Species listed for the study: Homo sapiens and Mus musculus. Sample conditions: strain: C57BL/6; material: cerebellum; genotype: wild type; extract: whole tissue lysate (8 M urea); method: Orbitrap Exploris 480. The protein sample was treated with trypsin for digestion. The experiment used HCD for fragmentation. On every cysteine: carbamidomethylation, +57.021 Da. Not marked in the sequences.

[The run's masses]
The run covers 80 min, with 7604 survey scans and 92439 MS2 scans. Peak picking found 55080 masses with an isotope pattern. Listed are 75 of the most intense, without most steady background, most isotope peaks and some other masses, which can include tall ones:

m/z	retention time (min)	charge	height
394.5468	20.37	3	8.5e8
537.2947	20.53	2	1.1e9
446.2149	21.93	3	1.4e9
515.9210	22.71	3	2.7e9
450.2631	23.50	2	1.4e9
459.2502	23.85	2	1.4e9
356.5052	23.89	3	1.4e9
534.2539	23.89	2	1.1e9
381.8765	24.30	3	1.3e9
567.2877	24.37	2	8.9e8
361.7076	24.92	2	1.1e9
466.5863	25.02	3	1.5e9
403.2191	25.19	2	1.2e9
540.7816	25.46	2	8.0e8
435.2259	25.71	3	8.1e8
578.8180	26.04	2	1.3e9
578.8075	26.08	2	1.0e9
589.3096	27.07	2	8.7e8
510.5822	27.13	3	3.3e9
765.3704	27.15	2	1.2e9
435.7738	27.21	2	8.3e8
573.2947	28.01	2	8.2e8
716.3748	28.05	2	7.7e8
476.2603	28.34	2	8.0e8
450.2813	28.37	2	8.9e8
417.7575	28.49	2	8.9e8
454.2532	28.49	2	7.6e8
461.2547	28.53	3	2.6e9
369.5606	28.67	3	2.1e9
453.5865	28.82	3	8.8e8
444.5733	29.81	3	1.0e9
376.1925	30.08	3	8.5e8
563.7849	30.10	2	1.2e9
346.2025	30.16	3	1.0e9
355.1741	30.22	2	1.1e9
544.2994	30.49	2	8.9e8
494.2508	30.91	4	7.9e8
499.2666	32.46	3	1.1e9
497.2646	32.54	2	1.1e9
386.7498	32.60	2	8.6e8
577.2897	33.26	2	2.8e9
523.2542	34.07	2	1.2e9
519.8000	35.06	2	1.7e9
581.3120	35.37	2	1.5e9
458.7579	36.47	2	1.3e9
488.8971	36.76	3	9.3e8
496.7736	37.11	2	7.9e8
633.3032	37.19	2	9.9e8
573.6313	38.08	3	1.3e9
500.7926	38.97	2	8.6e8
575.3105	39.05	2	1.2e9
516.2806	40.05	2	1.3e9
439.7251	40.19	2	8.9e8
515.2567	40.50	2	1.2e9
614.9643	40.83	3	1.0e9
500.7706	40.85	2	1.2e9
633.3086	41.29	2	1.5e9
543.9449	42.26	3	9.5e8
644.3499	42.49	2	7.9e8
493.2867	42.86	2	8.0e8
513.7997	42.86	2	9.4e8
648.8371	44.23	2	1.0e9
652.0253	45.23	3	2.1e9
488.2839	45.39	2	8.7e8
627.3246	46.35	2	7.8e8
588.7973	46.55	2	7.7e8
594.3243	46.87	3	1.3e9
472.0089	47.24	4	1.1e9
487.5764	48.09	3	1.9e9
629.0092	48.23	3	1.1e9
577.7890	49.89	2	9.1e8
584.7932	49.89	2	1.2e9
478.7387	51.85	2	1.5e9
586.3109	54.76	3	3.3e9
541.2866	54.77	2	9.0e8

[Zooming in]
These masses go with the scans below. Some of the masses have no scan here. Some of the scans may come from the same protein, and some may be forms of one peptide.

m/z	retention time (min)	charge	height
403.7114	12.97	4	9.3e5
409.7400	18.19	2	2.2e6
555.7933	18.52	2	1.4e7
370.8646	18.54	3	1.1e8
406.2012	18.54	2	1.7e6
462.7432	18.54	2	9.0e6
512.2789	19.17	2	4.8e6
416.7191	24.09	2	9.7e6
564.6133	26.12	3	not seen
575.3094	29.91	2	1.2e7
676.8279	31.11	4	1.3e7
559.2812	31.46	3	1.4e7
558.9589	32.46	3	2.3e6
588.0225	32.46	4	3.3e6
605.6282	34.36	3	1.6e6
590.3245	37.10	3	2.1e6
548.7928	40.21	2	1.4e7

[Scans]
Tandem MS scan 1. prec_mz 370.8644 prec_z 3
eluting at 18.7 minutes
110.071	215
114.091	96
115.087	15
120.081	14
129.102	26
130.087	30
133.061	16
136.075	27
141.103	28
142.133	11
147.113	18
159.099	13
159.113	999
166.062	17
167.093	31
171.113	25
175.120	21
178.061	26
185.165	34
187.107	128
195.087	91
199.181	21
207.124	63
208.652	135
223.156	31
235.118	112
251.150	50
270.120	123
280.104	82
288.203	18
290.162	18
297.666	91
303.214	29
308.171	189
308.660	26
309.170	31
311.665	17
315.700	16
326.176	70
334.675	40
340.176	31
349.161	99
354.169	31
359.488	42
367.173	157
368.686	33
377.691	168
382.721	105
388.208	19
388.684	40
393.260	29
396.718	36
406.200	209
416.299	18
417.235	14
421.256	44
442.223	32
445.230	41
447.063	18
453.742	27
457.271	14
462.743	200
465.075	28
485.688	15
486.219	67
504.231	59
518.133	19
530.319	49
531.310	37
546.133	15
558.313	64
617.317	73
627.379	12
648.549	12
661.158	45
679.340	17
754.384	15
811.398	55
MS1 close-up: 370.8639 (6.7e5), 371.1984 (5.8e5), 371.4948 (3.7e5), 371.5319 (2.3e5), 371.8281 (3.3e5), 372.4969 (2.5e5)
Marked peaks:
133.061	y2 +GG
270.120	y3 +H
367.173	y4 +P
504.231	y5 +H
617.317	y6 +L
754.384	y7 +H
377.691	y7²⁺
811.398	y8 +G
406.200	y8²⁺
462.743	y9²⁺ +I
187.107	b2 +SV
349.161	y4-H2O
159.113	a2
167.093	int GH-CO
171.113	int IG
195.087	int GH
207.124	int HP-CO
223.156	int HL-CO
235.118	int HP
251.150	int HL
308.171	int IGH
388.208	int HLH
421.256	int IGHL
445.230	int GHLH
110.071	imm(H)
Candidate: SVIGHLHPHGG (confidence 0.99)
Protein: Isocitrate dehydrogenase [NAD] subunit, mitochondrial (Idh3b, Q91VA7)

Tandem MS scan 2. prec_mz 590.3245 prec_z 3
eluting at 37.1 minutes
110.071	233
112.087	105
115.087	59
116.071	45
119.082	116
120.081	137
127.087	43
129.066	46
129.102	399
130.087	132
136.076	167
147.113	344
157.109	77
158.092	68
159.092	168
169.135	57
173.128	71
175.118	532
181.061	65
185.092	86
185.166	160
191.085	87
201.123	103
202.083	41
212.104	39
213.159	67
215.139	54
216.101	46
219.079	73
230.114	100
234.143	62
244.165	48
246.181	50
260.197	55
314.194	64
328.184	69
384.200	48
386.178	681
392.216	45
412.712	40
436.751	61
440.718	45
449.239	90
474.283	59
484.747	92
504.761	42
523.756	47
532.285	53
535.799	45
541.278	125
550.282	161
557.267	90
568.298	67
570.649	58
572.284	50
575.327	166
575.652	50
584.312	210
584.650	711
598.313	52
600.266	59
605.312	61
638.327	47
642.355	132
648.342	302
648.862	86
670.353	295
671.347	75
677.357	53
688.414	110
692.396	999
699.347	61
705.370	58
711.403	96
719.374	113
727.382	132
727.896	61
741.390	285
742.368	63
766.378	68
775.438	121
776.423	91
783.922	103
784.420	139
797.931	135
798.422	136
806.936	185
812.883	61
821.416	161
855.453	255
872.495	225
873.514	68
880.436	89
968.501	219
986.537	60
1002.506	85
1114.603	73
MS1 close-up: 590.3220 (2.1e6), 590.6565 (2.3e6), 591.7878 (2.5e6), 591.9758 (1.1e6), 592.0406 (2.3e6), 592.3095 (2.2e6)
Marked peaks:
175.118	y1 +R
474.283	y3 +WI
575.327	y4 +T
688.414	y5 +I
775.438	y6 +S
872.495	y7 +P
436.751	y7²⁺
986.537	y8 +N
1114.603	y9 +Q
692.396	y11²⁺ +LR
806.936	y13²⁺ +ND
386.178	b3 +RND
328.184	b5²⁺ +LR
392.216	b6²⁺ +Q
449.239	b7²⁺ +N
541.278	b9²⁺ +PS
648.342	b11²⁺ +IT
741.390	b12²⁺ +W
797.931	b13²⁺ +I
157.109	y1-H2O
158.092	y1-NH3
798.422	y13-NH3²⁺
638.327	b5-NH3
880.436	b7-NH3
440.718	b7-NH3²⁺
584.312	parent-H2O³⁺
584.650	parent-NH3³⁺
173.128	int SI-CO
185.092	int PS
201.123	int SI
212.104	int NP
215.139	int IT
112.087	imm(R-NH3)
159.092	imm(W)
Candidate: RNDLRQNPSITWIR (confidence 0.99)
Protein: Neuroplastin (Nptn, P97300)

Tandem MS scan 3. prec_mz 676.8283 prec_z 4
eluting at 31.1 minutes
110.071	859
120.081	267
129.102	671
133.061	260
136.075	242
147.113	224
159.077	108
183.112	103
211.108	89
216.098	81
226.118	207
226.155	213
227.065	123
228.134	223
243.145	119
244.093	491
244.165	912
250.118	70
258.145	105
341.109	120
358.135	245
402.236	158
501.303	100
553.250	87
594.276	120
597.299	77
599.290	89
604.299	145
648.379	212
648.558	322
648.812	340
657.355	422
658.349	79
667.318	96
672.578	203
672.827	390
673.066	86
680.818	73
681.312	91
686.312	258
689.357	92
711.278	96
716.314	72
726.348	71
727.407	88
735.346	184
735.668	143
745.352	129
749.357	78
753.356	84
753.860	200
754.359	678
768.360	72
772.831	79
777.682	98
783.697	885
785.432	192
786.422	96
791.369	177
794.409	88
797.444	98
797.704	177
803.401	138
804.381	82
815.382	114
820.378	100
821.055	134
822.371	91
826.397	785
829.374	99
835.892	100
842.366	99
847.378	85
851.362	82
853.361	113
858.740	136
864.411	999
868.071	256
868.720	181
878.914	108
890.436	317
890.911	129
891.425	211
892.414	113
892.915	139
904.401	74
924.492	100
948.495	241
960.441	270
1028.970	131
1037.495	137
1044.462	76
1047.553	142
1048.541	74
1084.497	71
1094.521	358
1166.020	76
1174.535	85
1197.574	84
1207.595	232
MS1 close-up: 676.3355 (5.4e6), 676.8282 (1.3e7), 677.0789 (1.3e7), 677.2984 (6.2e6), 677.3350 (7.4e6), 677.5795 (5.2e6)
Marked peaks:
147.113	y1 +K
244.165	y2 +P
402.236	y4 +SA
501.303	y5 +V
648.379	y6 +F
785.432	y7 +H
948.495	y8 +Y
1047.553	y9 +V
1207.595	y10 +C
604.299	y10²⁺
672.827	y11²⁺ +H
754.359	y12²⁺ +Y
890.911	y15²⁺ +SGE
594.276	y15³⁺
783.697	y20³⁺
826.397	y21³⁺ +K
864.411	y22³⁺ +N
648.558	y22⁴⁺
228.134	b2 +IN
924.492	b8
1197.574	b11 +SGE
599.290	b11²⁺
749.357	b13²⁺ +YH
829.374	b14²⁺ +C
553.250	b14³⁺
878.914	b15²⁺ +V
960.441	b16²⁺ +Y
1028.970	b17²⁺ +H
686.312	b17³⁺
735.346	b18³⁺ +F
768.360	b19³⁺ +V
821.055	b21³⁺ +SA
129.102	y1-H2O
226.155	y2-H2O
745.352	y12-H2O²⁺
1166.020	y20-H2O²⁺
211.108	b2-NH3
820.378	b14-H2O²⁺
672.578	parent-NH3⁴⁺
159.077	int SA
243.145	int NK
258.145	int VSA
110.071	imm(H)
120.081	imm(F)
136.075	imm(Y)
648.812	y22⁴⁺ M+1
Candidate: INKPRAEDSGEYHCVYHFVSAPK (confidence 0.99)
Protein: Neuroplastin (Nptn, P97300)

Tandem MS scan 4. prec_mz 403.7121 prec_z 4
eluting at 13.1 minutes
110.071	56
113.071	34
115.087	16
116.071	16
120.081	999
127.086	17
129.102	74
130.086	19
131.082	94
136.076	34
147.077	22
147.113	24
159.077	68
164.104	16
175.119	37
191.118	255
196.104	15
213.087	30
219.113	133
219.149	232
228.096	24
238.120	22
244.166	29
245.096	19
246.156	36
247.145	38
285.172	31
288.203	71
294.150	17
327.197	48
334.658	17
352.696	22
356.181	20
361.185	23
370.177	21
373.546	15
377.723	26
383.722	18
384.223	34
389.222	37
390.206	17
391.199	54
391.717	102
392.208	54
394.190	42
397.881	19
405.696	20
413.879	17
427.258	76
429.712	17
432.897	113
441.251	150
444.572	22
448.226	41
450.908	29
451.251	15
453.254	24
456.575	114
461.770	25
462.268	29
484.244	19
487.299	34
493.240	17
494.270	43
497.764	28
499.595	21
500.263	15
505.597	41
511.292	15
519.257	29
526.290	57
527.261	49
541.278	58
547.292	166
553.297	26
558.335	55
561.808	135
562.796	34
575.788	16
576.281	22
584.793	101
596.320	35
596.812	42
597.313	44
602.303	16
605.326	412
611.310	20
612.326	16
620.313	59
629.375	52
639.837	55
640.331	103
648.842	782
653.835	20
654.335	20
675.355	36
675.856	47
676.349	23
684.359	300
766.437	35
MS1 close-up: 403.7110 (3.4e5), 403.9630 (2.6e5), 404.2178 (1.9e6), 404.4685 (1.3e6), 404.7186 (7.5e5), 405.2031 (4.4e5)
Marked peaks:
147.113	y1 +K
294.150	y2 +M(+15.99)
391.199	y3 +P
196.104	y3²⁺
448.226	y4 +G
519.257	y5 +A
327.197	b5²⁺
391.717	b6²⁺ +E
441.251	b7²⁺ +V
547.292	b9²⁺ +PD
611.310	b11²⁺ +AG
129.102	y1-H2O
130.086	y1-NH3
164.104	y3-CH4SO²⁺
384.223	y4-CH4SO
602.303	b11-H2O²⁺
Candidate: RKRPDEVPDAGPM(+15.99)K (confidence 0.90)
Protein: a variant or close relative of Neuroplastin (Nptn, P97300)

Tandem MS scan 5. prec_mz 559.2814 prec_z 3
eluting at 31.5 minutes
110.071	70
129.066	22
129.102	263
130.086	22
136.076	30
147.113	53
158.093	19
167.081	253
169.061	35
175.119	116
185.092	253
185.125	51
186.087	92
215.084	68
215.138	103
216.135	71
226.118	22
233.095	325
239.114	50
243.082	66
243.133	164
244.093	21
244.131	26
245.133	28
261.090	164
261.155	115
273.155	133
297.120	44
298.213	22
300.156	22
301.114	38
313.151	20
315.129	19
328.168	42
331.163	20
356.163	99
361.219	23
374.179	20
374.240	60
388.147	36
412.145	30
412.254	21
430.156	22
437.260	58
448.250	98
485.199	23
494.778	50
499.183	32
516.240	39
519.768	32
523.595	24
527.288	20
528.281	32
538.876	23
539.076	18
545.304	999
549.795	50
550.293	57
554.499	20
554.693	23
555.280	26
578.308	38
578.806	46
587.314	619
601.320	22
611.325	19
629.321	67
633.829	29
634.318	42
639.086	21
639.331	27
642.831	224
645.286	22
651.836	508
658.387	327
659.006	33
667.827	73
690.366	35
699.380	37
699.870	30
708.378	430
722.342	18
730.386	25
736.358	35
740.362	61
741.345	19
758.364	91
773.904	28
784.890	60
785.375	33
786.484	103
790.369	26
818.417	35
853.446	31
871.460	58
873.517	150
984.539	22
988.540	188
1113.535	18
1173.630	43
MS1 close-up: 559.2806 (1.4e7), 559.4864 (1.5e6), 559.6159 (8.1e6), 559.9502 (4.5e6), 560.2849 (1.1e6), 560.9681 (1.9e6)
Marked peaks:
175.119	y1 +R
361.219	y3 +SV
448.250	y4 +S
545.304	y5 +P
273.155	y5²⁺
658.387	y6 +L
786.484	y7 +K
873.517	y8 +S
437.260	y8²⁺
988.540	y9 +D
494.778	y9²⁺
1173.630	y11 +GQ
587.314	y11²⁺
651.836	y12²⁺ +E
708.378	y13²⁺ +L
773.904	y14²⁺ +M
261.090	b2 +EM
158.093	y1-NH3
527.288	y5-H2O
528.281	y5-NH3
549.795	y10-H2O²⁺
550.293	y10-NH3²⁺
578.308	y11-H2O²⁺
578.806	y11-NH3²⁺
642.831	y12-H2O²⁺
699.870	y13-NH3²⁺
243.082	b2-H2O
356.163	b3-H2O
233.095	a2
167.081	int PS-H2O
185.092	int PS
186.087	int GQ
215.138	int LE-CO
216.135	int SK
243.133	int LE
244.093	int QD
245.133	int ML
297.120	int EGQ-H2O
300.156	int LEG
301.114	int GQD
313.151	int DSK-H2O
315.129	int EGQ
331.163	int DSK
388.147	int GQDS
430.156	int EGQD
Candidate: EMLEGQDSKLPSSVR (confidence 0.99)
Protein: WD repeat-containing protein 37 (Wdr37, Q8CBE3)

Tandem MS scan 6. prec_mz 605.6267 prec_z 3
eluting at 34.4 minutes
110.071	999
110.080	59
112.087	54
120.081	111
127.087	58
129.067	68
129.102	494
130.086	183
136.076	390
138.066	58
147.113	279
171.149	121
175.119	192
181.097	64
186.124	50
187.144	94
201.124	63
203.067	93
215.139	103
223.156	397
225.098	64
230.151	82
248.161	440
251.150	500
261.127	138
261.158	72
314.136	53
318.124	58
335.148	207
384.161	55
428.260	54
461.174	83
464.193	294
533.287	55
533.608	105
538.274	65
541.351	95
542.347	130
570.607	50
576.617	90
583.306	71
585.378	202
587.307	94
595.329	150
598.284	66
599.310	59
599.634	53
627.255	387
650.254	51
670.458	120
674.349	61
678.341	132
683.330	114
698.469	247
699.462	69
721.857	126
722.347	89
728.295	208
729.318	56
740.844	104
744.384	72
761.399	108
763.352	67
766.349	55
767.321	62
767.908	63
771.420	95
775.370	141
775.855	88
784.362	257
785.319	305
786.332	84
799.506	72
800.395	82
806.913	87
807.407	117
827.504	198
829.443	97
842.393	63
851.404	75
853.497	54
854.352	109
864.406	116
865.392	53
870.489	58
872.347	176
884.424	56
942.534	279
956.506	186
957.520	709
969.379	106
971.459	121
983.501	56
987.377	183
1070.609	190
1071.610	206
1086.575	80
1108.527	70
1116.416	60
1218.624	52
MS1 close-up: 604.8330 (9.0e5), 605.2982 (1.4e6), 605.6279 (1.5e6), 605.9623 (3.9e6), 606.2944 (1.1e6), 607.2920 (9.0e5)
Marked peaks:
175.119	y1 +R
335.148	y2 +C
464.193	y3 +E
627.255	y4 +Y
314.136	y4²⁺
728.295	y5 +T
785.319	y6 +G
872.347	y7 +S
987.377	y8 +D
1116.416	y9 +E
215.139	b2 +IT
186.124	b3²⁺ +R
585.378	b5 +LT
698.469	b6 +L
827.504	b7 +E
942.534	b8 +D
1086.575	b10 +SG
318.124	y2-NH3
767.321	y6-H2O
384.161	y6-H2O²⁺
854.352	y7-H2O
969.379	y8-H2O
842.393	y14-NH3²⁺
187.144	a2
670.458	a6
799.506	a7
112.087	imm(R-NH3)
136.076	imm(Y)
Candidate: ITRLTLEDSGTYECR isolated at M+1 (confidence 0.90)
Protein: Neuroplastin (Nptn, P97300)

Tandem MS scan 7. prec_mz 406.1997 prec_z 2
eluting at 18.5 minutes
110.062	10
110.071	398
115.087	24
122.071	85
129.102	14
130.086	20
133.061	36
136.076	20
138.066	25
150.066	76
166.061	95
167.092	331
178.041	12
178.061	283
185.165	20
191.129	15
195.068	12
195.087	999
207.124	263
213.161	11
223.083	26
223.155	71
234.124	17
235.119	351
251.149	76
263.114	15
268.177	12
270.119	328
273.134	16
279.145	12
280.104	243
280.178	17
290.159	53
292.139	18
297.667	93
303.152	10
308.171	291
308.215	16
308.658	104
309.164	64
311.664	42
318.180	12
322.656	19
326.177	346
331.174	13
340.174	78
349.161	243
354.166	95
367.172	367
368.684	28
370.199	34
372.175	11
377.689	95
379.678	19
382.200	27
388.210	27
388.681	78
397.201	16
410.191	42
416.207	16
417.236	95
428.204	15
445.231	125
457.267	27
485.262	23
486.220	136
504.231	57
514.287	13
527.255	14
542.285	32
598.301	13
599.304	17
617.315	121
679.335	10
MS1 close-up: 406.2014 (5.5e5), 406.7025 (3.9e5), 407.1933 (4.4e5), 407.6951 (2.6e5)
Relative to scan 1, this peptide measures about 299.19 Da lighter. The two peak together, so the shorter may have broken off the longer in the ion source. Shared peaks include scan 1's y2, y3, y4, y5, y6 and y7²⁺.
Marked peaks:
133.061	y2 +GG
270.119	y3 +H
367.172	y4 +P
504.231	y5 +H
617.315	y6 +L
309.164	y6²⁺
377.689	y7²⁺ +H
195.087	b2 +GH
308.171	b3 +L
445.231	b4 +H
542.285	b5 +P
679.335	b6 +H
340.174	b6²⁺
368.684	b7²⁺ +G
349.161	y4-H2O
290.159	b3-H2O
167.092	a2
280.178	a3
417.236	a4
514.287	a5
207.124	int HP-CO
223.155	int HL-CO
235.119	int HP
251.149	int HL
292.139	int PHG
372.175	int HPH
388.210	int HLH
485.262	int HLHP
110.071	imm(H)
Candidate: GHLHPHGG (confidence 0.99)
Protein: Isocitrate dehydrogenase [NAD] subunit, mitochondrial (Idh3b, Q91VA7)

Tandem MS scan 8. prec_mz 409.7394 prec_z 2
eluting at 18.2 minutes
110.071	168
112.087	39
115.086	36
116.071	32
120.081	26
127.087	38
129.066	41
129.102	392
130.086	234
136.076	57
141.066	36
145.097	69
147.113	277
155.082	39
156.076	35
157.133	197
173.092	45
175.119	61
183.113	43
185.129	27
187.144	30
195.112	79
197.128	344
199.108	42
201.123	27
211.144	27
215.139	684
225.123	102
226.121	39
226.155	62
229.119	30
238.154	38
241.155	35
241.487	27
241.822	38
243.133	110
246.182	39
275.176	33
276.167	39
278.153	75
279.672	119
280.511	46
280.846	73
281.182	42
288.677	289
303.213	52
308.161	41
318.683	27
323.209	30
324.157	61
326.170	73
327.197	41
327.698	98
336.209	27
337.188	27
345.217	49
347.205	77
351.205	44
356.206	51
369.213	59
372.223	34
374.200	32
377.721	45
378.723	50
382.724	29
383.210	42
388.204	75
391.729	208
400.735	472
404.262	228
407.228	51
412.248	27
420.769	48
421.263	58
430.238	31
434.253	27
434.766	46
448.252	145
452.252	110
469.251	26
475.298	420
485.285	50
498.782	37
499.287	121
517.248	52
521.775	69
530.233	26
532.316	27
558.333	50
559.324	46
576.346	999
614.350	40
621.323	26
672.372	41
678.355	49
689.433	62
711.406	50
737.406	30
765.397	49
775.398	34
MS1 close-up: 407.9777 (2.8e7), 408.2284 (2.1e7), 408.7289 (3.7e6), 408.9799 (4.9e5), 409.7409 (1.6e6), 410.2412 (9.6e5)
Marked peaks:
147.113	y1 +K
303.213	y2 +R
404.262	y3 +T
475.298	y4 +A
238.154	y4²⁺
576.346	y5 +T
288.677	y5²⁺
689.433	y6 +L
345.217	y6²⁺
243.133	b2 +EL
672.372	b6
129.102	y1-H2O
130.086	y1-NH3
558.333	y5-H2O
559.324	y5-NH3
279.672	y5-H2O²⁺
336.209	y6-H2O²⁺
225.123	b2-H2O
326.170	b3-H2O
215.139	a2
400.735	parent-H2O²⁺
145.097	int TA-CO
155.082	int TA-H2O
173.092	int TA
430.238	int TATR
112.087	imm(R-NH3)
Candidate: ELTATRK (confidence 0.99)
Protein: Neuroplastin (Nptn, P97300)

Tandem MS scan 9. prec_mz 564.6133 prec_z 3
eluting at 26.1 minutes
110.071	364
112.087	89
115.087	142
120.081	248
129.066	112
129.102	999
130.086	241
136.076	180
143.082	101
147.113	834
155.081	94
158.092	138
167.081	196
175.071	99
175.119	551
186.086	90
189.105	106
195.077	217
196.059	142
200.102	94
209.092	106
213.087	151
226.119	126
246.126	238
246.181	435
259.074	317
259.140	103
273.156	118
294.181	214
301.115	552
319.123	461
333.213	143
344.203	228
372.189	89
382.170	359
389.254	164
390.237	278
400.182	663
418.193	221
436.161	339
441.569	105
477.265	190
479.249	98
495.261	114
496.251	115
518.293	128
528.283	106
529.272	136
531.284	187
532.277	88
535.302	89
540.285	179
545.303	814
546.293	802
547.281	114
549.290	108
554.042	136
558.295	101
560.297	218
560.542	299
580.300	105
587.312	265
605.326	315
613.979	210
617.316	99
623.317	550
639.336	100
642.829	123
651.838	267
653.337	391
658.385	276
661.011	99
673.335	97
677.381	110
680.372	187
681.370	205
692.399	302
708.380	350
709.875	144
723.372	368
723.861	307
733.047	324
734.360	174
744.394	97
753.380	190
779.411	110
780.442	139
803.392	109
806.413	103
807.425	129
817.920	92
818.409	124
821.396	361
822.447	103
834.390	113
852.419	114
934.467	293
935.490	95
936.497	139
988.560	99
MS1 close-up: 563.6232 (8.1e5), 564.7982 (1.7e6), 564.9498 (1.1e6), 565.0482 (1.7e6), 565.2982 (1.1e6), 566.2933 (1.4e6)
Relative to scan 5, this peptide measures about 16.00 Da heavier. The peaks in common include scan 5's y1, y5, y5²⁺, y6, y9, y11²⁺, y12²⁺ and y13²⁺.
Marked peaks:
175.119	y1 +R
545.303	y5
273.156	y5²⁺
658.385	y6 +L
988.560	y9 +DSK
587.312	y11²⁺ +GQ
651.838	y12²⁺ +E
708.380	y13²⁺ +L
158.092	y1-NH3
528.283	y5-NH3
642.829	y12-H2O²⁺
213.087	b2-CH4SO
259.074	b2-H2O
112.087	imm(R-NH3)
Candidate: EM(+15.99)LEGQDSKLPSSVR (confidence 0.99)
Protein: WD repeat-containing protein 37 (Wdr37, Q8CBE3)

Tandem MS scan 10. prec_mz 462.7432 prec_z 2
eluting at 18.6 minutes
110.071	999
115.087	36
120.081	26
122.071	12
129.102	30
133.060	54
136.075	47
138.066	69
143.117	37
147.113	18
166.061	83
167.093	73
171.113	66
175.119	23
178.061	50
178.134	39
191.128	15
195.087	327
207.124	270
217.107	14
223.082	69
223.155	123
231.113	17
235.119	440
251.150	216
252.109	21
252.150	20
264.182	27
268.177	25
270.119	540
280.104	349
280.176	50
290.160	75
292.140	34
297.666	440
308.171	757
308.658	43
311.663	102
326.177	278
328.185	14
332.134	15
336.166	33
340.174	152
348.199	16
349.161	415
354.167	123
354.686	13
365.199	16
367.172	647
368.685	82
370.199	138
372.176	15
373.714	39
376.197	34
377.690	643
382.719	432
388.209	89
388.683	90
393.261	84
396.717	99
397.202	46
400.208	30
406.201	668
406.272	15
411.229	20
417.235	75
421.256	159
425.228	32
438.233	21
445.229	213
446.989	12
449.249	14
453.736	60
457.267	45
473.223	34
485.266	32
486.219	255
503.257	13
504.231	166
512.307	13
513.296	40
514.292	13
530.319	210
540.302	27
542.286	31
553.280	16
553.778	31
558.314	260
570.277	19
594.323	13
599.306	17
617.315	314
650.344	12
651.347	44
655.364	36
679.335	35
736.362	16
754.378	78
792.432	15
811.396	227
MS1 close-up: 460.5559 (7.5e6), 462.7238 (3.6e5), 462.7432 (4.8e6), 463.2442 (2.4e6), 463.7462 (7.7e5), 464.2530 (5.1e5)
Compared with scan 7, this peptide measures about 113.09 Da heavier. The two peak together, so the shorter may have broken off the longer in the ion source. Shared peaks include that scan's y2, y3, y4, y5, y6 and y7²⁺. Shifted by that mass: scan 7's b2 to 308.171 (b3 here), b3 to 421.256 (b4 here), b4 to 558.314 (b5 here), b5 to 655.364 (b6 here), b6 to 792.432 (b7 here).
Marked peaks:
133.060	y2 +GG
270.119	y3 +H
367.172	y4 +P
504.231	y5 +H
617.315	y6 +L
754.378	y7 +H
377.690	y7²⁺
811.396	y8 +G
406.201	y8²⁺
171.113	b2 +IG
308.171	b3 +H
421.256	b4 +L
558.314	b5 +H
655.364	b6 +P
328.185	b6²⁺
792.432	b7 +H
396.717	b7²⁺
425.228	b8²⁺ +G
252.109	y3-H2O
349.161	y4-H2O
290.160	b3-H2O
540.302	b5-H2O
143.117	a2
280.176	a3
393.261	a4
530.319	a5
453.736	parent-H2O²⁺
167.093	int GH-CO
195.087	int GH
207.124	int HP-CO
223.155	int HL-CO
235.119	int HP
251.150	int HL
292.140	int PHG
372.176	int HPH
388.209	int HLH
445.229	int GHLH
110.071	imm(H)
Candidate: IGHLHPHGG (confidence 0.99)
Protein: Isocitrate dehydrogenase [NAD] subunit, mitochondrial (Idh3b, Q91VA7)

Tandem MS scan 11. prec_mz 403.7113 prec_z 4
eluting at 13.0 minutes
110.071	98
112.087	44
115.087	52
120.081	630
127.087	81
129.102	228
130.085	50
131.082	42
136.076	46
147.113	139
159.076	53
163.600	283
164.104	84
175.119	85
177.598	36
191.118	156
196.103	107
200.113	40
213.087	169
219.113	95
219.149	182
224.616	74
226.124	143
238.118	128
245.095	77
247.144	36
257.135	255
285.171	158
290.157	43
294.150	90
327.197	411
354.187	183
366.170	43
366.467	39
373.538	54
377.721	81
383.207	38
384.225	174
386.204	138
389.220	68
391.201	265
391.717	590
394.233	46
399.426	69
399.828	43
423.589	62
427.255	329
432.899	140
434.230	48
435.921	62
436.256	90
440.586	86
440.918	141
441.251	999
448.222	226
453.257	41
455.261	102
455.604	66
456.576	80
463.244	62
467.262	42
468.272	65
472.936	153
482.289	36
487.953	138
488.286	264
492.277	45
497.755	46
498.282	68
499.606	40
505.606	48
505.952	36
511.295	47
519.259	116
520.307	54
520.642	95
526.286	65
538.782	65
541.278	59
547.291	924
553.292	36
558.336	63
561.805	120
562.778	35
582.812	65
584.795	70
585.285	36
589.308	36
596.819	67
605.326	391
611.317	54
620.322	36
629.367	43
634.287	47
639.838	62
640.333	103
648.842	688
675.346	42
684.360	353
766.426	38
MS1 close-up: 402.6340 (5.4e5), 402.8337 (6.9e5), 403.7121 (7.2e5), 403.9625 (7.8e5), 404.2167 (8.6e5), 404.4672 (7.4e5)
The same precursor as scan 4 and at about the same time. Shared peaks include scan 4's b9²⁺, b11²⁺, y1, y2, y3, y3²⁺, y4 and y5.
Marked peaks:
147.113	y1 +K
294.150	y2 +M(+15.99)
391.201	y3 +P
196.103	y3²⁺
448.222	y4 +G
224.616	y4²⁺
519.259	y5 +A
634.287	y6 +D
366.170	y7²⁺ +P
327.197	b5²⁺
391.717	b6²⁺ +E
441.251	b7²⁺ +V
547.291	b9²⁺ +PD
582.812	b10²⁺ +A
611.317	b11²⁺ +G
129.102	y1-H2O
130.085	y1-NH3
164.104	y3-CH4SO²⁺
384.225	y4-CH4SO
455.261	y5-CH4SO
383.207	b6-NH3²⁺
538.782	b9-NH3²⁺
112.087	imm(R-NH3)
Candidate: RKRPDEVPDAGPM(+15.99)K (confidence 0.99)
Protein: a variant or close relative of Neuroplastin (Nptn, P97300)

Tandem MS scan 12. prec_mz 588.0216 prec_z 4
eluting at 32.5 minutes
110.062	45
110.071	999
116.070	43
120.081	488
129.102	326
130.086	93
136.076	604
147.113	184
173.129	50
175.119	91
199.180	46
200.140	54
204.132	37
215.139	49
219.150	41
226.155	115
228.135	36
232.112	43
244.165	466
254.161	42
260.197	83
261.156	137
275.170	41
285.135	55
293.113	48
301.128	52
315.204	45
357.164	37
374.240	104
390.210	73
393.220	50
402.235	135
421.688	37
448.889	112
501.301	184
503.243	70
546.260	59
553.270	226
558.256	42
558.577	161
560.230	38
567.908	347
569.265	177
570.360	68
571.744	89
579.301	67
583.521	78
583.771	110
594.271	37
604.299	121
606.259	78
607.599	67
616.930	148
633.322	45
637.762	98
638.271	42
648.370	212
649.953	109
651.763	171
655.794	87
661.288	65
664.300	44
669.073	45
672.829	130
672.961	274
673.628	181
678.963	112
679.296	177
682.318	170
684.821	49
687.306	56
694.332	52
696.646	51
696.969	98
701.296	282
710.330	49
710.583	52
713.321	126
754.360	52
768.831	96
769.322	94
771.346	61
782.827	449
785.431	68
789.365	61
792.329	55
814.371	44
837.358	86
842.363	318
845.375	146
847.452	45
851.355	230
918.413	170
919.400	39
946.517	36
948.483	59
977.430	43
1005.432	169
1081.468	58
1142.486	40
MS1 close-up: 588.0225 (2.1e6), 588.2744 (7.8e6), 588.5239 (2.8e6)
Against scan 3, the neutral mass is about 355.23 Da lighter. The peaks in common include that scan's y4, y5, y6, y7, y10²⁺, y11²⁺, y12²⁺ and y15³⁺. Moved by the same mass, divided by the ion's charge: scan 3's b8 to 569.265 (b5 here), b11 to 842.363 (b8 here), b13²⁺ to 571.744 (b10²⁺ here), b14²⁺ to 651.763 (b11²⁺ here), b15²⁺ to 701.296 (b12²⁺ here).
Marked peaks:
147.113	y1 +K
244.165	y2 +P
315.204	y3 +A
402.235	y4 +S
501.301	y5 +V
648.370	y6 +F
785.431	y7 +H
393.220	y7²⁺
604.299	y10²⁺ +CVY
672.829	y11²⁺ +H
448.889	y11³⁺
754.360	y12²⁺ +Y
503.243	y12³⁺
546.260	y13³⁺ +E
594.271	y15³⁺ +SG
254.161	b2 +PR
569.265	b5 +AED
285.135	b5²⁺
713.321	b7 +SG
357.164	b7²⁺
842.363	b8 +E
421.688	b8²⁺
1005.432	b9 +Y
1142.486	b10 +H
571.744	b10²⁺
651.763	b11²⁺ +C
701.296	b12²⁺ +V
782.827	b13²⁺ +Y
851.355	b14²⁺ +H
567.908	b14³⁺
616.930	b15³⁺ +F
649.953	b16³⁺ +V
678.963	b17³⁺ +S
129.102	y1-H2O
130.086	y1-NH3
226.155	y2-H2O
814.371	a8
977.430	a9
583.521	parent-H2O⁴⁺
583.771	parent-NH3⁴⁺
293.113	int EY
301.128	int YH
560.230	int YHCV
110.071	imm(H)
120.081	imm(F)
136.076	imm(Y)
679.296	b17³⁺ M+1
Candidate: PRAEDSGEYHCVYHFVSAPK (confidence 0.99)
Protein: Neuroplastin (Nptn, P97300)

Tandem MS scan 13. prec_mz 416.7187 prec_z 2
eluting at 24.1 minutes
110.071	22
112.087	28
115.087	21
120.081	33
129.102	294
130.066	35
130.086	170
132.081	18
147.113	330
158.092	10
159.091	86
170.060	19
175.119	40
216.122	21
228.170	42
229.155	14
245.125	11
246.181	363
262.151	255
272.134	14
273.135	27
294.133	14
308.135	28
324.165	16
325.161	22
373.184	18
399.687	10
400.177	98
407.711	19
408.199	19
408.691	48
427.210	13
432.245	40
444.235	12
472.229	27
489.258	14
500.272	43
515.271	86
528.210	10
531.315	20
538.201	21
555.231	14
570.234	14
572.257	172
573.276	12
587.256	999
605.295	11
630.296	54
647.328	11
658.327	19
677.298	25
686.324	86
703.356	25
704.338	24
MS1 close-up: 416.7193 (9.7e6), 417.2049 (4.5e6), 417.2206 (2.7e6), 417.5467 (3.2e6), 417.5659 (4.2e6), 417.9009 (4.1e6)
Marked peaks:
147.113	y1 +K
246.181	y2 +V
472.229	b4
587.256	b5 +D
294.133	b5²⁺
686.324	b6 +V
129.102	y1-H2O
130.086	y1-NH3
228.170	y2-H2O
229.155	y2-NH3
658.327	y6-H2O
570.234	b5-NH3
444.235	a4
407.711	parent-H2O²⁺
408.199	parent-NH3²⁺
112.087	imm(R-NH3)
Candidate: RSNNDVK (confidence 0.75); something unlisted (confidence 0.25)
Protein: Disks large-associated protein 1 (DLGAP1, O14490, Homo sapiens), if the peptide is right

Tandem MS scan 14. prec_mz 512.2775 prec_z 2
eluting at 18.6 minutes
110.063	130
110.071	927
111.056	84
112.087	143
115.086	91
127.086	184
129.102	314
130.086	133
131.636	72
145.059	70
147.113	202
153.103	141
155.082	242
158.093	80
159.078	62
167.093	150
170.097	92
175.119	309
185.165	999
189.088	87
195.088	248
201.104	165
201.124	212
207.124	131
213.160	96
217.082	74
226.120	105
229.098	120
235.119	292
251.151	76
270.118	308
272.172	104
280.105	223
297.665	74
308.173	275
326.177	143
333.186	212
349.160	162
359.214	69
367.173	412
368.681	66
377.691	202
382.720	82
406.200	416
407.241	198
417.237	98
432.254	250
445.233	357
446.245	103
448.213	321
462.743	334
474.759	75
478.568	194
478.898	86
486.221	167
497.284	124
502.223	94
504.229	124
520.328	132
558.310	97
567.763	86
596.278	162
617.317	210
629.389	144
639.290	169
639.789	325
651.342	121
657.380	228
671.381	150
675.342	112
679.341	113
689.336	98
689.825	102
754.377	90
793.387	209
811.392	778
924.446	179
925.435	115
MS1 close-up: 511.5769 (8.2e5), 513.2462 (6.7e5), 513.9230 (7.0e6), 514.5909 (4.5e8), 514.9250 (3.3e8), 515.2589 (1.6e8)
Relative to scan 1, this peptide measures about 87.03 Da lighter. Shared peaks include scan 1's y4, y5, y6, y7, y7²⁺, y8, y8²⁺ and y9²⁺.
Marked peaks:
270.118	y3 +HGG
367.173	y4 +P
504.229	y5 +H
617.317	y6 +L
754.377	y7 +H
377.691	y7²⁺
811.392	y8 +G
406.200	y8²⁺
462.743	y9²⁺ +I
213.160	b2 +VI
407.241	b4 +GH
520.328	b5 +L
657.380	b6 +H
446.245	b8²⁺ +PH
474.759	b9²⁺ +G
349.160	y4-H2O
185.165	a2
629.389	a6
308.173	int IGH
445.233	int GHLH
110.071	imm(H)
Candidate: VIGHLHPHGG (confidence 0.99)
Protein: Isocitrate dehydrogenase [NAD] subunit, mitochondrial (Idh3b, Q91VA7)

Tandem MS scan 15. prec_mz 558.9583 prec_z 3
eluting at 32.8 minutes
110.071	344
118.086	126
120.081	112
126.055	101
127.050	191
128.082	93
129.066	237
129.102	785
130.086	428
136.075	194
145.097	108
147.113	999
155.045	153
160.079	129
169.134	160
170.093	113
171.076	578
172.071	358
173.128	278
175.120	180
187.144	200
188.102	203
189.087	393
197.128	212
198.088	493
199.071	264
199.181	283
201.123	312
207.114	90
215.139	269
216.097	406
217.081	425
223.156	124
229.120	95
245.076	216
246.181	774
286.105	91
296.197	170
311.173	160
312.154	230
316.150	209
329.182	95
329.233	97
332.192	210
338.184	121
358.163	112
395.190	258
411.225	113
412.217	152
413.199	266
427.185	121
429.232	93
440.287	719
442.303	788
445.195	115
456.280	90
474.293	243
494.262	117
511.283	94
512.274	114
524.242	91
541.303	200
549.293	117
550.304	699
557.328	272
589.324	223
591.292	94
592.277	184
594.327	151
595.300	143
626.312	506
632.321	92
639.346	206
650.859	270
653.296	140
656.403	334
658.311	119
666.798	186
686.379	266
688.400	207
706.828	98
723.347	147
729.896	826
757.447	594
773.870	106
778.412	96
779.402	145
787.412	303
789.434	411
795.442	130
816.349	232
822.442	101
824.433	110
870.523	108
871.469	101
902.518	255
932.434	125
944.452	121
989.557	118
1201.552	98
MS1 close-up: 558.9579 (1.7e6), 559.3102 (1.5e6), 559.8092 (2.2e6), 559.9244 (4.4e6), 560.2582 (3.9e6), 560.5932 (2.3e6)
Marked peaks:
147.113	y1 +K
332.192	y3 +GQ
591.292	y5 +CV
650.859	y11²⁺
686.379	y12²⁺ +A
729.896	y13²⁺ +S
787.412	y14²⁺ +D
217.081	b2 +TD
871.469	b8
129.102	y1-H2O
130.086	y1-NH3
199.071	b2-H2O
286.105	b3-H2O
189.087	a2
Candidate: TDSAINRINVCVGQK (confidence 0.99)
Protein: WD repeat-containing protein 37 (Wdr37, Q8CBE3)
Likely also present: MTIMEQKYEGEYR [z=3] - y1 175.120, y2 338.184, y4 524.242, y6 816.349, y7 944.452, y9 1201.552

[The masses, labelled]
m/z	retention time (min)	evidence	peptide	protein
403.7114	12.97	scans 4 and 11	RKRPDEVPDAGPM(+15.99)K	a variant or close relative of Nptn
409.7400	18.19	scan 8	ELTATRK	Nptn
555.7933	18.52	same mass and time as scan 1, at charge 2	SVIGHLHPHGG	Idh3b
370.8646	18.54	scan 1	SVIGHLHPHGG	Idh3b
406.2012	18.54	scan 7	GHLHPHGG	Idh3b
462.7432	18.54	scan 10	IGHLHPHGG	Idh3b
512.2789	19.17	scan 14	VIGHLHPHGG	Idh3b
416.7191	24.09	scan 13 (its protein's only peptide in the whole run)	RSNNDVK (uncertain)	DLGAP1, if the peptide is right (rests on one peptide)
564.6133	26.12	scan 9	EM(+15.99)LEGQDSKLPSSVR	Wdr37
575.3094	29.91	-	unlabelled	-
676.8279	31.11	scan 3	INKPRAEDSGEYHCVYHFVSAPK	Nptn
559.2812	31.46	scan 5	EMLEGQDSKLPSSVR	Wdr37
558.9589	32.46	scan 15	TDSAINRINVCVGQK	Wdr37
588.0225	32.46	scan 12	PRAEDSGEYHCVYHFVSAPK	Nptn
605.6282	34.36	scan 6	ITRLTLEDSGTYECR isolated at M+1	Nptn
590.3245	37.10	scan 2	RNDLRQNPSITWIR	Nptn
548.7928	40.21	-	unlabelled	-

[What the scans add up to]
- Scans 1, 7, 10 and 14: 4 peptides of Isocitrate dehydrogenase [NAD] subunit, mitochondrial (Idh3b, Q91VA7). These scans cover residues 374-384 of its 384 residues.
- Scans 2, 3, 4, 6, 8, 11 and 12: 6 peptides of Neuroplastin (Nptn, P97300) or of its close relatives.
- Scans 5, 9 and 15: 2 peptides of WD repeat-containing protein 37 (Wdr37, Q8CBE3). These scans cover residues 41-55 and 409-423 of its 496 residues.